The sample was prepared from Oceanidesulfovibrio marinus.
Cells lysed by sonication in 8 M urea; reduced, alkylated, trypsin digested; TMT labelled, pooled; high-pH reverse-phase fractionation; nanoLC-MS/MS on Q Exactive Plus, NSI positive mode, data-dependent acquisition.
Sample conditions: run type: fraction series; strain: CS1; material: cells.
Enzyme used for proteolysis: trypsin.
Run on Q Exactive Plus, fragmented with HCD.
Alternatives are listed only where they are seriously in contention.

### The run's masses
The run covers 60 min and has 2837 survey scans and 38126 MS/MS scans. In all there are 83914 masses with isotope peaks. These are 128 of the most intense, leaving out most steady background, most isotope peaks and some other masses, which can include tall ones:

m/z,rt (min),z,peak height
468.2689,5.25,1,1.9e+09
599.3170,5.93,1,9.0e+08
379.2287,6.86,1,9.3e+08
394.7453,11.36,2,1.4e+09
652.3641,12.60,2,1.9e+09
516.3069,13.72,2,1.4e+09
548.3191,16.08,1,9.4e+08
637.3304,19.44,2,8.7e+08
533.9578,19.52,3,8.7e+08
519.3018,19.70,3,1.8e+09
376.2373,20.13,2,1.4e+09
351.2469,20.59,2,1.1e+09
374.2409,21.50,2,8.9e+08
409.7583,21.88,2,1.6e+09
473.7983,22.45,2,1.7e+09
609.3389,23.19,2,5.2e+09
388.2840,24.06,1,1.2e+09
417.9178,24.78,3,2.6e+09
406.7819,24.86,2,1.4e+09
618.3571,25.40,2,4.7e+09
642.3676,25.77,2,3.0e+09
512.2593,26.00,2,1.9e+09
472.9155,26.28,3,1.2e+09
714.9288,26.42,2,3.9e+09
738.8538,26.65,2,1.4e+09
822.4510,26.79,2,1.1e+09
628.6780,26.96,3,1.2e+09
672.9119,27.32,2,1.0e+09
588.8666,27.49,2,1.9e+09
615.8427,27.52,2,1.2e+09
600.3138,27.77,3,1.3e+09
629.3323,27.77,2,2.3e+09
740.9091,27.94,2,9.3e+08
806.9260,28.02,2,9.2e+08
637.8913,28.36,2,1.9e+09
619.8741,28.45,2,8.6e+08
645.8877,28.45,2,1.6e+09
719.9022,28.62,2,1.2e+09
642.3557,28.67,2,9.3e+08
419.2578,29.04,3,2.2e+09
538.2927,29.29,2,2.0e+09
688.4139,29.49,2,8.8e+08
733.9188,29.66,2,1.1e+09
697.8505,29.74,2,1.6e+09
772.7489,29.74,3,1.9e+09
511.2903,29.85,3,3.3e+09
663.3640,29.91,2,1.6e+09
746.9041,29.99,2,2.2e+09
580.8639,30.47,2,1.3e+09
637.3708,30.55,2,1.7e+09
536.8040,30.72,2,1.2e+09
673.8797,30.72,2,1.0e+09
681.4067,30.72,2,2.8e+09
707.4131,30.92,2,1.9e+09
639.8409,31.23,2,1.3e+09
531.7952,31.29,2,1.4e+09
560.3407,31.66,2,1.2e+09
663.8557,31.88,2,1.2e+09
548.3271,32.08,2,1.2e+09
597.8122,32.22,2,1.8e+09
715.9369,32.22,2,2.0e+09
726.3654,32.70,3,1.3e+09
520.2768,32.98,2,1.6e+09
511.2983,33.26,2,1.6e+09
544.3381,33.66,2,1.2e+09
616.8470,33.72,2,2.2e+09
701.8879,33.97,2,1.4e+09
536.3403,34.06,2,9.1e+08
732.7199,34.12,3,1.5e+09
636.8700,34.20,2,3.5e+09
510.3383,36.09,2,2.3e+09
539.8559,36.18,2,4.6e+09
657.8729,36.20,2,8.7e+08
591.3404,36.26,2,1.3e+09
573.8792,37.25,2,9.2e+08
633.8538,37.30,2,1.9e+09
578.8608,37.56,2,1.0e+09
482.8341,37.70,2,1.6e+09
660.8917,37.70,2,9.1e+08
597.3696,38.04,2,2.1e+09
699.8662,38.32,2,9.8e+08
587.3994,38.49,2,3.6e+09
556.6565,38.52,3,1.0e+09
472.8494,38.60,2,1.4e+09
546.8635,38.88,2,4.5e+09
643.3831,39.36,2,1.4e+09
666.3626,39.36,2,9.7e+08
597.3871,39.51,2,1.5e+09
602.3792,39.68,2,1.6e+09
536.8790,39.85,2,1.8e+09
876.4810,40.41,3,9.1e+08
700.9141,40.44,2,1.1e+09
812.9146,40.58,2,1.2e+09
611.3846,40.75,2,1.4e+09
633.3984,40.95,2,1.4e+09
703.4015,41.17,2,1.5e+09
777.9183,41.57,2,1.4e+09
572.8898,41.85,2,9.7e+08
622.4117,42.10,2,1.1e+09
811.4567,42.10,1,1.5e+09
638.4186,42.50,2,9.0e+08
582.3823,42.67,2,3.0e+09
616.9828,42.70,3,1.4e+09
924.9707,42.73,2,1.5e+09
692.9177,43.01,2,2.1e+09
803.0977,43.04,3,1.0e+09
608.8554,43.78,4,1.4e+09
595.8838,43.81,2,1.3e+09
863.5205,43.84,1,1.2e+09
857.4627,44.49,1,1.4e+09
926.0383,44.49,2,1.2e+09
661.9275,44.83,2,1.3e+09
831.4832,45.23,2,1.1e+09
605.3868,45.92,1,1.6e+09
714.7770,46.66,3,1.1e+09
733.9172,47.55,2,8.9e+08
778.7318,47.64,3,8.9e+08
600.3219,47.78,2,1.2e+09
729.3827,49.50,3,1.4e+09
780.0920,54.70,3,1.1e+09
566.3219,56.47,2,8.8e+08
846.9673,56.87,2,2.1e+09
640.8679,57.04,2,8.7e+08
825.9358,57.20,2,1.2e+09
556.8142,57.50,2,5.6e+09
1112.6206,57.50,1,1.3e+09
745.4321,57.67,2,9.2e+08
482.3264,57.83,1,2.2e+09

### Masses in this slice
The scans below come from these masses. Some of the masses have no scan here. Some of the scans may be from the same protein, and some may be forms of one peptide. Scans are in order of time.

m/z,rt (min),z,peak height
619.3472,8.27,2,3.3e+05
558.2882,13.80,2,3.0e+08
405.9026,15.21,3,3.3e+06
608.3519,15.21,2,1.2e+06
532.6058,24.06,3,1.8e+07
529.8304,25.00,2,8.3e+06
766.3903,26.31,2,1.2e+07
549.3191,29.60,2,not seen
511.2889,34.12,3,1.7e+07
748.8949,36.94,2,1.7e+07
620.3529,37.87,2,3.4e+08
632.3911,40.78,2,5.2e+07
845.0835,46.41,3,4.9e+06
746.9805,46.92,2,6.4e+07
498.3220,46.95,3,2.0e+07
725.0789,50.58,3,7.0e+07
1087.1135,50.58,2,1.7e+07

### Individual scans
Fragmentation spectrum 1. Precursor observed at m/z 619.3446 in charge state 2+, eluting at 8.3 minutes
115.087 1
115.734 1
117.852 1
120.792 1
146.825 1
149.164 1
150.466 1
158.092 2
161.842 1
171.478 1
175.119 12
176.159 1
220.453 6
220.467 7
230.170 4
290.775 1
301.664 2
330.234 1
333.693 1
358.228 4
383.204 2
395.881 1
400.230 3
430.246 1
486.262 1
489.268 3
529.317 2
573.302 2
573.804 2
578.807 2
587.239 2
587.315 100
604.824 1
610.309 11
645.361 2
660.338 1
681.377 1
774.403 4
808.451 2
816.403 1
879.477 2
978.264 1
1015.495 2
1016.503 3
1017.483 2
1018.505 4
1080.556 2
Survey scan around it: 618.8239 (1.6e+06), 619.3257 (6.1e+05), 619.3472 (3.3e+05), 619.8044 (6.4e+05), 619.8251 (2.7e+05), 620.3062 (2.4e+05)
Rank 1: [+229.1629]-EAVHAAAPSR [low]
Identified fragments: 158.092 y1-NH3 | 175.119 y1 | 230.170 whole tag | 430.246 b2 | 529.317 b3 | 808.451 b6 | 879.477 b7

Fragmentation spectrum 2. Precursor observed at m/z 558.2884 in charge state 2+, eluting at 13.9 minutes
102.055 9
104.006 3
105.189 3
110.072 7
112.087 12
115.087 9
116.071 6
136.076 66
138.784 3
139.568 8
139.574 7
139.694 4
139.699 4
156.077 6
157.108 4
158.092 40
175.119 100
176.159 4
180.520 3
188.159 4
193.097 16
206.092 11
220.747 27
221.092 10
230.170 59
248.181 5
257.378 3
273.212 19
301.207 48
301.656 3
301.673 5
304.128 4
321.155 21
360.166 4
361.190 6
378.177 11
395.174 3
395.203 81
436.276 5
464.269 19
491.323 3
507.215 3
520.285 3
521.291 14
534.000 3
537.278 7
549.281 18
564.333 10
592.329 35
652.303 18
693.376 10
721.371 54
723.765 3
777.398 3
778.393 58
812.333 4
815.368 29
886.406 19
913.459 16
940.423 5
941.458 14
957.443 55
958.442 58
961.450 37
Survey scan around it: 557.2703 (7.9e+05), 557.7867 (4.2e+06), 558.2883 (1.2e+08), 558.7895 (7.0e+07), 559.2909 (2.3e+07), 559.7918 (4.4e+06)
Rank 1: [+229.1629]-AYGAEGYR [high]
Identified fragments: 102.055 imm(E) | 112.087 imm(R-NH3) | 136.076 imm(Y) | 157.108 y1-H2O | 158.092 y1-NH3 | 175.119 y1 | 193.097 YG-CO internal | 221.092 YG internal | 230.170 whole tag | 273.212 a1 | 301.207 b1 | 321.155 y2-NH3 | 378.177 y3-NH3 | 395.203 y3 | 436.276 a2 | 464.269 b2 | 507.215 y4-NH3 | 521.291 b3 | 549.281 prec-H2O^2 | 564.333 a4 | 592.329 b4 | 652.303 y6 | 693.376 a5 | 721.371 b5 | 778.393 b6 | 815.368 y7 | 913.459 a7 | 941.458 b7

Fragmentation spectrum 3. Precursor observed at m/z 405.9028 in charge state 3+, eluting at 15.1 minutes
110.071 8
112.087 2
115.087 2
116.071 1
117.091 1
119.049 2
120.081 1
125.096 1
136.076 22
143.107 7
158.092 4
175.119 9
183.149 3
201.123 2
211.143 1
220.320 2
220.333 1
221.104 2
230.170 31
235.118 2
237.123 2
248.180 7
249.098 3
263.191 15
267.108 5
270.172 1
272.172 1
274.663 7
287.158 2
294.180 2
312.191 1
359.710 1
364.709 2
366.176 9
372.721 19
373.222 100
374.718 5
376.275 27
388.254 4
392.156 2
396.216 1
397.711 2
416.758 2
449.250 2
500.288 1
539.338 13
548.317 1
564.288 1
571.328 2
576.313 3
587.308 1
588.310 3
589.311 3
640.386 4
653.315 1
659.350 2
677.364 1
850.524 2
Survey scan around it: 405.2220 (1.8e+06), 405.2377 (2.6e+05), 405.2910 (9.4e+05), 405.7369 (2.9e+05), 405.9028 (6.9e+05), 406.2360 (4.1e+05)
Rank 1: VEHPLTYK[+229.1629] [fairly high]
Identified fragments: 110.071 imm(H) | 136.076 imm(Y) | 201.123 a2 | 230.170 whole tag | 270.172 y2^2 | 294.180 PLT-H2O internal | 312.191 PLT internal | 366.176 b3 | 376.275 y1 | 416.758 y5-H2O^2 | 449.250 HPLT internal | 539.338 y2 | 548.317 a5 | 576.313 b5 | 640.386 y3 | 659.350 b6-H2O | 677.364 b6 | 850.524 y5

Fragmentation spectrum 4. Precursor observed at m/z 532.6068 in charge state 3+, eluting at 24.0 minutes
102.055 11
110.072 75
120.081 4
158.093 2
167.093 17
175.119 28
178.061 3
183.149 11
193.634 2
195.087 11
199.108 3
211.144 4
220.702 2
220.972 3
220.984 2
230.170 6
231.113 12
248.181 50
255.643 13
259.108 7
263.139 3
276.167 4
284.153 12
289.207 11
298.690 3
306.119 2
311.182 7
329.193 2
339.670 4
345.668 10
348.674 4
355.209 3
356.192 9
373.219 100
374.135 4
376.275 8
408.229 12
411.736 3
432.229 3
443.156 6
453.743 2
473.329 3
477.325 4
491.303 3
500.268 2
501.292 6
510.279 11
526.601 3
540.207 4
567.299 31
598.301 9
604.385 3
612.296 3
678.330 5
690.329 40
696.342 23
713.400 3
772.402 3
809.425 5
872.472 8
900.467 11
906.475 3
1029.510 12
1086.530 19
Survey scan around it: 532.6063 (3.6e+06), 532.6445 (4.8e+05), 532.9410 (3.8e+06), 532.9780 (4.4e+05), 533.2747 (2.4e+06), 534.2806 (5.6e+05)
Rank 1: [+229.1629]-Q[-17.0265]FDSPLEGHPTR [medium]
Identified fragments: 102.055 imm(E) | 110.072 imm(H) | 120.081 imm(F) | 158.093 y1-NH3 | 167.093 GH-CO internal | 175.119 y1 | 183.149 PL-CO internal | 195.087 GH internal | 199.108 PT internal | 211.144 PL internal | 230.170 whole tag | 255.643 y4^2 | 276.167 y2 | 284.153 y5^2 | 339.670 y6-H2O^2 | 348.674 y6^2 | 355.209 y3-H2O | 356.192 y3-NH3 | 373.219 y3 | 453.743 y8^2 | 510.279 y4 | 526.601 prec-H2O^3 | 567.299 y5 | 612.296 b9^2 | 678.330 y6-H2O | 690.329 b4 | 696.342 y6 | 809.425 y7 | 872.472 a6 | 900.467 b6 | 906.475 y8 | 1029.510 b7 | 1086.530 b8

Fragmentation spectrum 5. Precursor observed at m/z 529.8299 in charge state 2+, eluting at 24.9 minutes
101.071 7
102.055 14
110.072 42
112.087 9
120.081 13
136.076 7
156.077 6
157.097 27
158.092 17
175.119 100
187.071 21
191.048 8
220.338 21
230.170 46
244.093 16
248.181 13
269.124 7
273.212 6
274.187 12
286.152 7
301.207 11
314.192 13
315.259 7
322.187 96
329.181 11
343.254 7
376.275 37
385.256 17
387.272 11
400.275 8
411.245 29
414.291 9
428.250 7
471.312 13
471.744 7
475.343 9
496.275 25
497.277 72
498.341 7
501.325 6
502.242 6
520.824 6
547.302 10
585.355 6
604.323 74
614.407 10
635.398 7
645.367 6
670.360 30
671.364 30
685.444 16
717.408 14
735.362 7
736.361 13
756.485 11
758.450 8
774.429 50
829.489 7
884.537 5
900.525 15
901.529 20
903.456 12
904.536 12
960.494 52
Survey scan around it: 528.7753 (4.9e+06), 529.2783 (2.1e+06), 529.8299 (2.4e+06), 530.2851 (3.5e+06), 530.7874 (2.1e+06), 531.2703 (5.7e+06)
Rank 1: [+229.1629]-ALSLAAQR [fairly high]
Identified fragments: 101.071 imm(Q) | 112.087 imm(R-NH3) | 158.092 y1-NH3 | 175.119 y1 | 230.170 whole tag | 273.212 a1 | 286.152 y2-NH3 | 301.207 b1 | 414.291 b2 | 501.325 b3 | 520.824 prec-H2O^2 | 614.407 b4 | 645.367 y6 | 685.444 b5 | 756.485 b6 | 758.450 y7 | 884.537 b7

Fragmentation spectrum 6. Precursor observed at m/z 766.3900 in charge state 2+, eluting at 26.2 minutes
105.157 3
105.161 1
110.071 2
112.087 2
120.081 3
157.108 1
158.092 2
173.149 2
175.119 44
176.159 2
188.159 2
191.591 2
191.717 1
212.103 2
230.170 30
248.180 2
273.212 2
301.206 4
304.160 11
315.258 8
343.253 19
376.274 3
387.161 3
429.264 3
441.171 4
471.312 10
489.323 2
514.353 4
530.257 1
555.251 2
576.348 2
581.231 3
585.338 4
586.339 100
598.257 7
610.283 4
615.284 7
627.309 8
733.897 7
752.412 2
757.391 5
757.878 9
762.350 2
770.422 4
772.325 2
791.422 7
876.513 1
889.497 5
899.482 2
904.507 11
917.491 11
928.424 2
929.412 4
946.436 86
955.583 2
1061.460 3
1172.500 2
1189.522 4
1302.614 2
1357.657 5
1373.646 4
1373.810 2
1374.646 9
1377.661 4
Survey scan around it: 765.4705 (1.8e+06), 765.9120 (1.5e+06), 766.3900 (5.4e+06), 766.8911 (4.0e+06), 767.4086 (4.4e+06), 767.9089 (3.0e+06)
Rank 1: [+229.1629]-LQDPSFPNNDR [high]
Identified fragments: 112.087 imm(R-NH3) | 120.081 imm(F) | 157.108 y1-H2O | 158.092 y1-NH3 | 175.119 y1 | 212.103 PN internal | 230.170 whole tag | 315.258 a1 | 343.253 b1 | 387.161 y3-NH3 | 441.171 PNND internal | 471.312 b2 | 586.339 b3 | 598.257 y5-NH3 | 615.284 y5 | 752.412 b5-H2O | 757.878 prec-NH3^2 | 762.350 y6 | 770.422 b5 | 889.497 a6 | 899.482 b6-H2O | 917.491 b6 | 928.424 y8-H2O | 929.412 y8-NH3 | 946.436 y8 | 1061.460 y9 | 1172.500 y10-NH3 | 1189.522 y10 | 1357.657 b10
Probably co-isolated: [+229.1629]-AQFSQIPPEER, 2+, precursor 765.91. Ions: 304.160 y2 | 429.264 b2 | 530.257 y4 | 627.309 y5 | 791.422 b5 | 904.507 b6

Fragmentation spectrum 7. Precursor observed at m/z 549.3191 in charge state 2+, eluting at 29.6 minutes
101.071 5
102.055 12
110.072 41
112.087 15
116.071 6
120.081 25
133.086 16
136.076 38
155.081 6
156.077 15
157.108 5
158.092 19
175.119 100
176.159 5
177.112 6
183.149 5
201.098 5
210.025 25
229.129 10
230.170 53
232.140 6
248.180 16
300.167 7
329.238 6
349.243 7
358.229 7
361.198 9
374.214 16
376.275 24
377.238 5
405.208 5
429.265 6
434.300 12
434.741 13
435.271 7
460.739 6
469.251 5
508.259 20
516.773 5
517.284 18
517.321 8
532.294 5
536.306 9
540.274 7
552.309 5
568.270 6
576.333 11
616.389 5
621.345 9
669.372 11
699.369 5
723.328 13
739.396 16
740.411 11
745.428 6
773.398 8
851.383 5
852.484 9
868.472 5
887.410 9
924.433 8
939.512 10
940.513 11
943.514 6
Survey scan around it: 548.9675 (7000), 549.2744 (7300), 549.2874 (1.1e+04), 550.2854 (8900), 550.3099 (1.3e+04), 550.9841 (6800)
Rank 1: [+229.1629]-QAFYLAR [high]
Identified fragments: 101.071 imm(Q) | 112.087 imm(R-NH3) | 120.081 imm(F) | 136.076 imm(Y) | 157.108 y1-H2O | 158.092 y1-NH3 | 175.119 y1 | 229.129 y2-NH3 | 230.170 whole tag | 358.229 b1 | 429.265 b2 | 576.333 b3 | 669.372 y5 | 739.396 b4 | 740.411 y6 | 852.484 b5

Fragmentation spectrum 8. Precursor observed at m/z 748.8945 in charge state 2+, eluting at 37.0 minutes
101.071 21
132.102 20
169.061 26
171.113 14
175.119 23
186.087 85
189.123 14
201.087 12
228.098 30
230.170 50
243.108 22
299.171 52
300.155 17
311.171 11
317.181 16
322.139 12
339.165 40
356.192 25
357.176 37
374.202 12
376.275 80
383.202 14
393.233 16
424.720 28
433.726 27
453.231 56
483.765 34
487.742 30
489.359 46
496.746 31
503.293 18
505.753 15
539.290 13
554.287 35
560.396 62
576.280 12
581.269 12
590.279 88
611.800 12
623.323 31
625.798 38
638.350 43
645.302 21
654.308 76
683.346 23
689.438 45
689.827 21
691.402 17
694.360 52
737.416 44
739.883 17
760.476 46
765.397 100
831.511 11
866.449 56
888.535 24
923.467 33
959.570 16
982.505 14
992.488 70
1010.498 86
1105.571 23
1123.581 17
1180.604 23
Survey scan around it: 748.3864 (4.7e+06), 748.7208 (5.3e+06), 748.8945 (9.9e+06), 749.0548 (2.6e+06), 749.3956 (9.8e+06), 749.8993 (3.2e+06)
Rank 1: [+229.1629]-YTEAATGSLGQGL [high]
Identified fragments: 101.071 imm(Q) | 132.102 y1 | 171.113 y2-H2O | 189.123 y2 | 230.170 whole tag | 243.108 GQG internal | 299.171 y3-H2O | 300.155 y3-NH3 | 317.181 y3 | 356.192 y4-H2O | 357.176 y4-NH3 | 374.202 y4 | 393.233 b1 | 623.323 b3 | 694.360 b4 | 739.883 prec-H2O^2 | 765.397 b5 | 866.449 b6 | 923.467 b7 | 982.505 a8 | 992.488 b8-H2O | 1010.498 b8 | 1105.571 b9-H2O | 1123.581 b9 | 1180.604 b10

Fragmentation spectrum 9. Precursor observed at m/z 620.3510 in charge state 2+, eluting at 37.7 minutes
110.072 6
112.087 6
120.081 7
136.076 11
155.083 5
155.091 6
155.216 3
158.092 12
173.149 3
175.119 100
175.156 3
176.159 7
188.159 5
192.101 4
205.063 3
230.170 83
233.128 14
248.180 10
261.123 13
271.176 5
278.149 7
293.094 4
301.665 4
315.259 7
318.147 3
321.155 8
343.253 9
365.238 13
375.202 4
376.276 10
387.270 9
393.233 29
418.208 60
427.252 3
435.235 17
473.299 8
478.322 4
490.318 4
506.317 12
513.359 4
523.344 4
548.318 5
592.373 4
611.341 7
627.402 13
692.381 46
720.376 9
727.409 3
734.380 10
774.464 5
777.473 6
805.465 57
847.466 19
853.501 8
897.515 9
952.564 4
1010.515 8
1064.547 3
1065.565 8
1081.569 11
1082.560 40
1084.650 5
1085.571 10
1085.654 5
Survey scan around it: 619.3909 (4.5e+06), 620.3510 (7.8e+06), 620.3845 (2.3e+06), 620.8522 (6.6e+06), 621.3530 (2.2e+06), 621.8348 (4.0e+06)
Rank 1: [+229.1629]-YLDALPYR [high]
Identified fragments: 112.087 imm(R-NH3) | 136.076 imm(Y) | 158.092 y1-NH3 | 175.119 y1 | 230.170 whole tag | 233.128 PY-CO internal | 261.123 PY internal | 301.665 y5-NH3^2 | 321.155 y2-NH3 | 365.238 a1 | 393.233 b1 | 418.208 y3-NH3 | 435.235 y3 | 478.322 a2 | 506.317 b2 | 548.318 y4 | 611.341 prec-H2O^2 | 692.381 b4 | 734.380 y6 | 777.473 a5 | 805.465 b5 | 847.466 y7

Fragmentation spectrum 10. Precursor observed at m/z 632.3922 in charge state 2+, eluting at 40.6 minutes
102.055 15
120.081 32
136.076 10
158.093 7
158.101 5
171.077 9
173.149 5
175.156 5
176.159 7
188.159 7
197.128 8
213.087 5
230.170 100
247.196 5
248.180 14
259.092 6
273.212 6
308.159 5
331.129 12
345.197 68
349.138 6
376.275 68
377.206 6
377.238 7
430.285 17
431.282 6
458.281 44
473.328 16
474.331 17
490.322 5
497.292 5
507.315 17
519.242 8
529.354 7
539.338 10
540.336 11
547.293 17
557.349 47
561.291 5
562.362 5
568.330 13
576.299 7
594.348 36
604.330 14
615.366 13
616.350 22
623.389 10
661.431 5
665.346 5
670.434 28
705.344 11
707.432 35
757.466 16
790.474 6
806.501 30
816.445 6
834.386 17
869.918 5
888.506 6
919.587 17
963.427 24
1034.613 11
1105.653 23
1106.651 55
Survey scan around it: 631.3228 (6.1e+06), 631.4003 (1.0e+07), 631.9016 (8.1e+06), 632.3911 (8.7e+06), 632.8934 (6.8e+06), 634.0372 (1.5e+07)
Rank 1: [+229.1629]-DIVLSMK[+229.1629] [high]
Identified fragments: 230.170 whole tag | 345.197 b1 | 376.275 y1 | 430.285 a2 | 458.281 b2 | 507.315 y2 | 529.354 a3 | 539.338 b3-H2O | 557.349 b3 | 594.348 y3 | 623.389 prec-H2O^2 | 670.434 b4 | 707.432 y4 | 757.466 b5 | 806.501 y5 | 888.506 b6 | 919.587 y6

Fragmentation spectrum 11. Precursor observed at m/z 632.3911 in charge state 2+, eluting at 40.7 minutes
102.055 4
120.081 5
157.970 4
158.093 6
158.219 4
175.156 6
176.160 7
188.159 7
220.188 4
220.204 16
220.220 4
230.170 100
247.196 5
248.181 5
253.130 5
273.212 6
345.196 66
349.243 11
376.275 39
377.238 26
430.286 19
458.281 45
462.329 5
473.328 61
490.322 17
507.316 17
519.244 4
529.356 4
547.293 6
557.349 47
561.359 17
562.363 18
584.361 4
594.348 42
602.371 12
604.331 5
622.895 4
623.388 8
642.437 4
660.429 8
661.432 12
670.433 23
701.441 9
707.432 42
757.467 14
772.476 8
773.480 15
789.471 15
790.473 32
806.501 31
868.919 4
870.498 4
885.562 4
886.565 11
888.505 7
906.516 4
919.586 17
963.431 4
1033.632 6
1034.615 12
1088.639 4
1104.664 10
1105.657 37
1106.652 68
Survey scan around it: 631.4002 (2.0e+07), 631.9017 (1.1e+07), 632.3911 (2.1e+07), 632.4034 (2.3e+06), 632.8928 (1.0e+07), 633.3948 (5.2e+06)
Same precursor as scan 10 and at about the same time. Recurring here: that scan's b5, b6, y1, y2, y3, y4, y5 and y6.
Rank 1: [+229.1629]-DIVLSMK[+229.1629] [high]
Identified fragments: 230.170 whole tag | 345.196 b1 | 376.275 y1 | 430.286 a2 | 458.281 b2 | 507.316 y2 | 529.356 a3 | 557.349 b3 | 594.348 y3 | 623.388 prec-H2O^2 | 642.437 a4 | 670.433 b4 | 707.432 y4 | 757.467 b5 | 789.471 y5-NH3 | 806.501 y5 | 870.498 b6-H2O | 888.505 b6 | 919.586 y6

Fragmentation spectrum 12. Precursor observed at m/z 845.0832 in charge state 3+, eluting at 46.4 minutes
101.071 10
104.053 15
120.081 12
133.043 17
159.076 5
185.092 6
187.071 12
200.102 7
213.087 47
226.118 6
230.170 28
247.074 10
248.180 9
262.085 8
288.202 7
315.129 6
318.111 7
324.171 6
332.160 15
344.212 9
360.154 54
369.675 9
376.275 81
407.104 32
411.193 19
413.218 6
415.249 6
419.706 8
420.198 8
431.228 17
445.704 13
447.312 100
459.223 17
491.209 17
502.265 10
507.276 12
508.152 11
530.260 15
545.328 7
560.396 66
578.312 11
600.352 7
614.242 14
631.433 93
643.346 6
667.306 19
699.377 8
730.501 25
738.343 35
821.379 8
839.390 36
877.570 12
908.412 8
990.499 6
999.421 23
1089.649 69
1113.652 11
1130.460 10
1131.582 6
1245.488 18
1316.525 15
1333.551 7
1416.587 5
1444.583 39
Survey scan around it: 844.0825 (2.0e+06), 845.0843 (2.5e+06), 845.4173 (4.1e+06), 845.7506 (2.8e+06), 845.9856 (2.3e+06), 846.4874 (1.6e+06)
Rank 1: [+229.1629]-NYC[+57.0215]ATC[+57.0215]MDAQPDFVALAK[+229.1629] [high]
Identified fragments: 101.071 imm(Q) | 104.053 imm(M) | 120.081 imm(F) | 133.043 imm(C(cam)) | 159.076 DA-CO internal | 185.092 PD-CO internal | 187.071 DA internal | 200.102 AQ internal | 213.087 PD internal | 226.118 QP internal | 230.170 whole tag | 247.074 MD internal | 262.085 TC[+57.0215] internal | 315.129 DAQ internal | 318.111 MDA internal | 344.212 b1 | 360.154 PDF internal | 376.275 y1 | 407.104 C[+57.0215]MD internal | 447.312 y2 | 459.223 PDFV internal | 507.276 b2 | 508.152 TC[+57.0215]MD internal | 530.260 PDFVA internal | 545.328 y8^2 | 560.396 y3 | 600.352 y9-H2O^2 | 631.433 y4 | 643.346 PDFVAL internal | 667.306 b3 | 730.501 y5 | 738.343 b4 | 821.379 b5-H2O | 839.390 b5 | 877.570 y6 | 999.421 b6 | 1089.649 y8 | 1130.460 b7 | 1245.488 b8 | 1316.525 b9 | 1416.587 a10 | 1444.583 b10

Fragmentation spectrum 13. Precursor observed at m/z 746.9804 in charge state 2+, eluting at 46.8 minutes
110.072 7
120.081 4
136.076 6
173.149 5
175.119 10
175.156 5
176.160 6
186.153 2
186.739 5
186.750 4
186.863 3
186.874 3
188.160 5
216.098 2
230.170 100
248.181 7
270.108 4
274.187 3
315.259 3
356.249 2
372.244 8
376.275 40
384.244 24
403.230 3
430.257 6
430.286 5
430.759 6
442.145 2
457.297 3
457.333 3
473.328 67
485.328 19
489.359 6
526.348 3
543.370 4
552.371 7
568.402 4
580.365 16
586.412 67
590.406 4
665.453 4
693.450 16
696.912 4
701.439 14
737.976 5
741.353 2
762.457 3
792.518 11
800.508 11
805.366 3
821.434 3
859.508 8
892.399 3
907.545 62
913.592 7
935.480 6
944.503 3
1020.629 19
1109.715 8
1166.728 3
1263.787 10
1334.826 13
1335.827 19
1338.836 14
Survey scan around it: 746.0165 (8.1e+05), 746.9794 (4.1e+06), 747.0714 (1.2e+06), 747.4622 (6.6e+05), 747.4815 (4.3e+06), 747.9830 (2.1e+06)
Rank 1: [+229.1629]-PGPVLVDLPK[+229.1629] [high]
Identified fragments: 230.170 whole tag | 356.249 a2 | 376.275 y1 | 384.244 b2 | 457.297 y6^2 | 473.328 y2 | 552.371 a4 | 568.402 y3-H2O | 580.365 b4 | 586.412 y3 | 665.453 a5 | 693.450 b5 | 701.439 y4 | 737.976 prec-H2O^2 | 792.518 b6 | 800.508 y5 | 907.545 b7 | 913.592 y6 | 1020.629 b8 | 1109.715 y8 | 1166.728 y9

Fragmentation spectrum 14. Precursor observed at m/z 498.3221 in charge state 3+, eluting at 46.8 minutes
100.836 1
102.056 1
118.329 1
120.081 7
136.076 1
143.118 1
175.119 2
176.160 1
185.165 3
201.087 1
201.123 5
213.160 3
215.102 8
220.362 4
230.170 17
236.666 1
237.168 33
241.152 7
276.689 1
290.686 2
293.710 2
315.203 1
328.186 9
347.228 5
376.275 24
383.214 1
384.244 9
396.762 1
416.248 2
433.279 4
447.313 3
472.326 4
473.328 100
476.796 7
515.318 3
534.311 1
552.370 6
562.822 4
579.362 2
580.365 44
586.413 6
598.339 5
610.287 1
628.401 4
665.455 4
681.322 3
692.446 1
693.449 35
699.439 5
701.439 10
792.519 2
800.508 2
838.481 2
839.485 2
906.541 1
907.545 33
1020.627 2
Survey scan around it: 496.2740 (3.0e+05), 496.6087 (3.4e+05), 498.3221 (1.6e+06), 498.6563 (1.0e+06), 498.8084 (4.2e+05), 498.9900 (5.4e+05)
The same neutral mass as scan 13, at another charge and at about the same time. Recurring here: that scan's b6, b7, b8, y1, y2, y3, y4 and y5.
Rank 1: [+229.1629]-PGPVLVDLPK[+229.1629] [high]
Identified fragments: 185.165 VL-CO internal | 213.160 VL internal | 215.102 VD internal | 230.170 whole tag | 237.168 y2^2 | 293.710 y3^2 | 328.186 LVD internal | 376.275 y1 | 384.244 b2 | 473.328 y2 | 552.370 a4 | 580.365 b4 | 586.413 y3 | 665.455 a5 | 693.449 b5 | 701.439 y4 | 792.519 b6 | 800.508 y5 | 907.545 b7 | 1020.627 b8

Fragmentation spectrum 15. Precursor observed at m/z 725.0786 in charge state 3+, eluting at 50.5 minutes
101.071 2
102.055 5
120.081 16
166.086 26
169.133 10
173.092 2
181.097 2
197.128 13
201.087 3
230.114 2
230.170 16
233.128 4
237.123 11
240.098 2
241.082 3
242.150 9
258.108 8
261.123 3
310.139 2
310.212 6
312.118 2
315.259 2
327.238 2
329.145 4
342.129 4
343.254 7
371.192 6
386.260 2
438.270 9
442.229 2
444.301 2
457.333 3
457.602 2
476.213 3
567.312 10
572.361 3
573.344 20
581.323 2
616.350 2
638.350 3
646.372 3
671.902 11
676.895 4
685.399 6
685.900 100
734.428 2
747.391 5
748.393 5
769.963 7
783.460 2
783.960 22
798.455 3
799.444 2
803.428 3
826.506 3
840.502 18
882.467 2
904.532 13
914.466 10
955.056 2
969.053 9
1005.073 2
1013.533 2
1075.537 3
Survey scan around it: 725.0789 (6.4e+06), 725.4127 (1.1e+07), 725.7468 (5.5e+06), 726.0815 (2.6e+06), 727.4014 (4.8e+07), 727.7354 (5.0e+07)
Rank 1: [+229.1629]-ITEPEDVK[+229.1629]PVLQEAF [high]
Identified fragments: 101.071 imm(Q) | 102.055 imm(E) | 120.081 imm(F) | 166.086 y1 | 169.133 PV-CO internal | 173.092 EA-CO internal | 197.128 PV internal | 201.087 EA internal | 230.114 QE-CO internal | 230.170 whole tag | 237.123 y2 | 240.098 QE-H2O internal | 242.150 LQ internal | 258.108 QE internal | 310.212 PVL internal | 315.259 a1 | 329.145 QEA internal | 342.129 PED internal | 343.254 b1 | 371.192 LQE internal | 438.270 PVLQ internal | 442.229 LQEA internal | 444.301 b2 | 457.333 VK[+229.1629] internal | 476.213 y4-H2O | 567.312 PVLQE internal | 572.361 DVK[+229.1629] internal | 573.344 b3 | 638.350 PVLQEA internal | 676.895 b8-H2O^2 | 685.900 b8^2 | 734.428 b9^2 | 783.960 b10^2 | 798.455 PEDVK[+229.1629] internal | 799.444 b5 | 803.428 y7 | 840.502 b11^2 | 904.532 b12^2 | 914.466 b6 | 969.053 b13^2 | 1013.533 b7

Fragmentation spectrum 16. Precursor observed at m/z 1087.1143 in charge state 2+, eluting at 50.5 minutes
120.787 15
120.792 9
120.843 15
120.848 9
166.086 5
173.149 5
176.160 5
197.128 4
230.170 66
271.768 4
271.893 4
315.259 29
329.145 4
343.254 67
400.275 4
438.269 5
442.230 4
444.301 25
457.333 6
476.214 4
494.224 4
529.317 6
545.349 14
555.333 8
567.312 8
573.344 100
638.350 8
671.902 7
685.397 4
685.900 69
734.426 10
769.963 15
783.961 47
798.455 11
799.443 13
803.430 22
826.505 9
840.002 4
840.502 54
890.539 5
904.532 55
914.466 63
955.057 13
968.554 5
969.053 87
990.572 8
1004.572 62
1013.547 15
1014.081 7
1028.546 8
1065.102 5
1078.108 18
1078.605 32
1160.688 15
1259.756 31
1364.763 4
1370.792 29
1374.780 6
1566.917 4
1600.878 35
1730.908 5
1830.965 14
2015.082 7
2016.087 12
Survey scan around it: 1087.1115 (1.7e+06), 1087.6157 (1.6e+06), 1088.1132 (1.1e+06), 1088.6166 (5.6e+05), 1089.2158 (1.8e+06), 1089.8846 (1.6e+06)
The same neutral mass as scan 15, in a different charge state and at about the same time. The peaks in common include that scan's b8^2, b9^2, b10^2, b11^2, b12^2, b13^2, y1 and y7.
Rank 1: [+229.1629]-ITEPEDVK[+229.1629]PVLQEAF [high]
Identified fragments: 166.086 y1 | 197.128 PV internal | 230.170 whole tag | 315.259 a1 | 329.145 QEA internal | 343.254 b1 | 438.269 PVLQ internal | 442.230 LQEA internal | 444.301 b2 | 457.333 VK[+229.1629] internal | 476.214 y4-H2O | 494.224 y4 | 545.349 a3 | 555.333 b3-H2O | 567.312 PVLQE internal | 573.344 b3 | 638.350 PVLQEA internal | 685.900 b8^2 | 734.426 b9^2 | 783.961 b10^2 | 798.455 PEDVK[+229.1629] internal | 799.443 b5 | 803.430 y7 | 840.502 b11^2 | 904.532 b12^2 | 914.466 b6 | 969.053 b13^2 | 1004.572 b14^2 | 1078.108 prec-H2O^2 | 1078.605 prec-NH3^2 | 1160.688 y8 | 1259.756 y9 | 1370.792 b8 | 1374.780 y10 | 1566.917 b10 | 1600.878 y12 | 1830.965 y14

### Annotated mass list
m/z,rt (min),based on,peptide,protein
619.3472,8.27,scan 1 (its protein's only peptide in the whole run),[+229.1629]-EAVHAAAPSR (uncertain),"Uncharacterized protein (A0ABX6NFN8), if the peptide is right (rests on one peptide)"
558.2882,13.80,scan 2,[+229.1629]-AYGAEGYR,ilvB
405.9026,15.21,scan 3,VEHPLTYK[+229.1629],ilvB
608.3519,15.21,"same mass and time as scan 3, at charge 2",VEHPLTYK[+229.1629],ilvB
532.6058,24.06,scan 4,[+229.1629]-Q[-17.0265]FDSPLEGHPTR (uncertain),"Transketolase (A0ABX6NNI3), if the peptide is right"
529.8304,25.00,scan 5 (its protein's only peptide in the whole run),[+229.1629]-ALSLAAQR,Alanine racemase N-terminal domain-containing protein (A0A6P1ZMD6) (rests on one peptide)
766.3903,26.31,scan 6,[+229.1629]-LQDPSFPNNDR,Transketolase (A0ABX6NNI3)
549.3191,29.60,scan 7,[+229.1629]-QAFYLAR,ilvB
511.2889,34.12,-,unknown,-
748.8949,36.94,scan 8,[+229.1629]-YTEAATGSLGQGL,Transketolase (A0ABX6NNI3)
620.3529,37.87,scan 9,[+229.1629]-YLDALPYR,Transketolase (A0ABX6NNI3)
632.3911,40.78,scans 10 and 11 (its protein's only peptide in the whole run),[+229.1629]-DIVLSMK[+229.1629],Membrane-bound lysozyme-inhibitor of c-type lysozyme (A0A6P1ZE25) (rests on one peptide)
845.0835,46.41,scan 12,[+229.1629]-NYC[+57.0215]ATC[+57.0215]MDAQPDFVALAK[+229.1629],ilvB
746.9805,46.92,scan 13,[+229.1629]-PGPVLVDLPK[+229.1629],ilvB
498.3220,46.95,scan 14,[+229.1629]-PGPVLVDLPK[+229.1629],ilvB
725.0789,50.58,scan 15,[+229.1629]-ITEPEDVK[+229.1629]PVLQEAF,ilvB
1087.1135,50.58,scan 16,[+229.1629]-ITEPEDVK[+229.1629]PVLQEAF,ilvB

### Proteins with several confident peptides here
- Scans 2, 3, 7, 12, 13, 14, 15 and 16: 6 peptides of Acetolactate synthase (ilvB, A0A6P1ZJL3). These scans cover residues 142-148, 152-161, 356-363 and 497-537 of its 571 residues.
- Scans 6, 8 and 9: 3 peptides of Transketolase (E8L03_20690, A0ABX6NNI3). These scans cover residues 59-69, 116-128 and 140-147 of its 618 residues. Scan 4 may belong here too.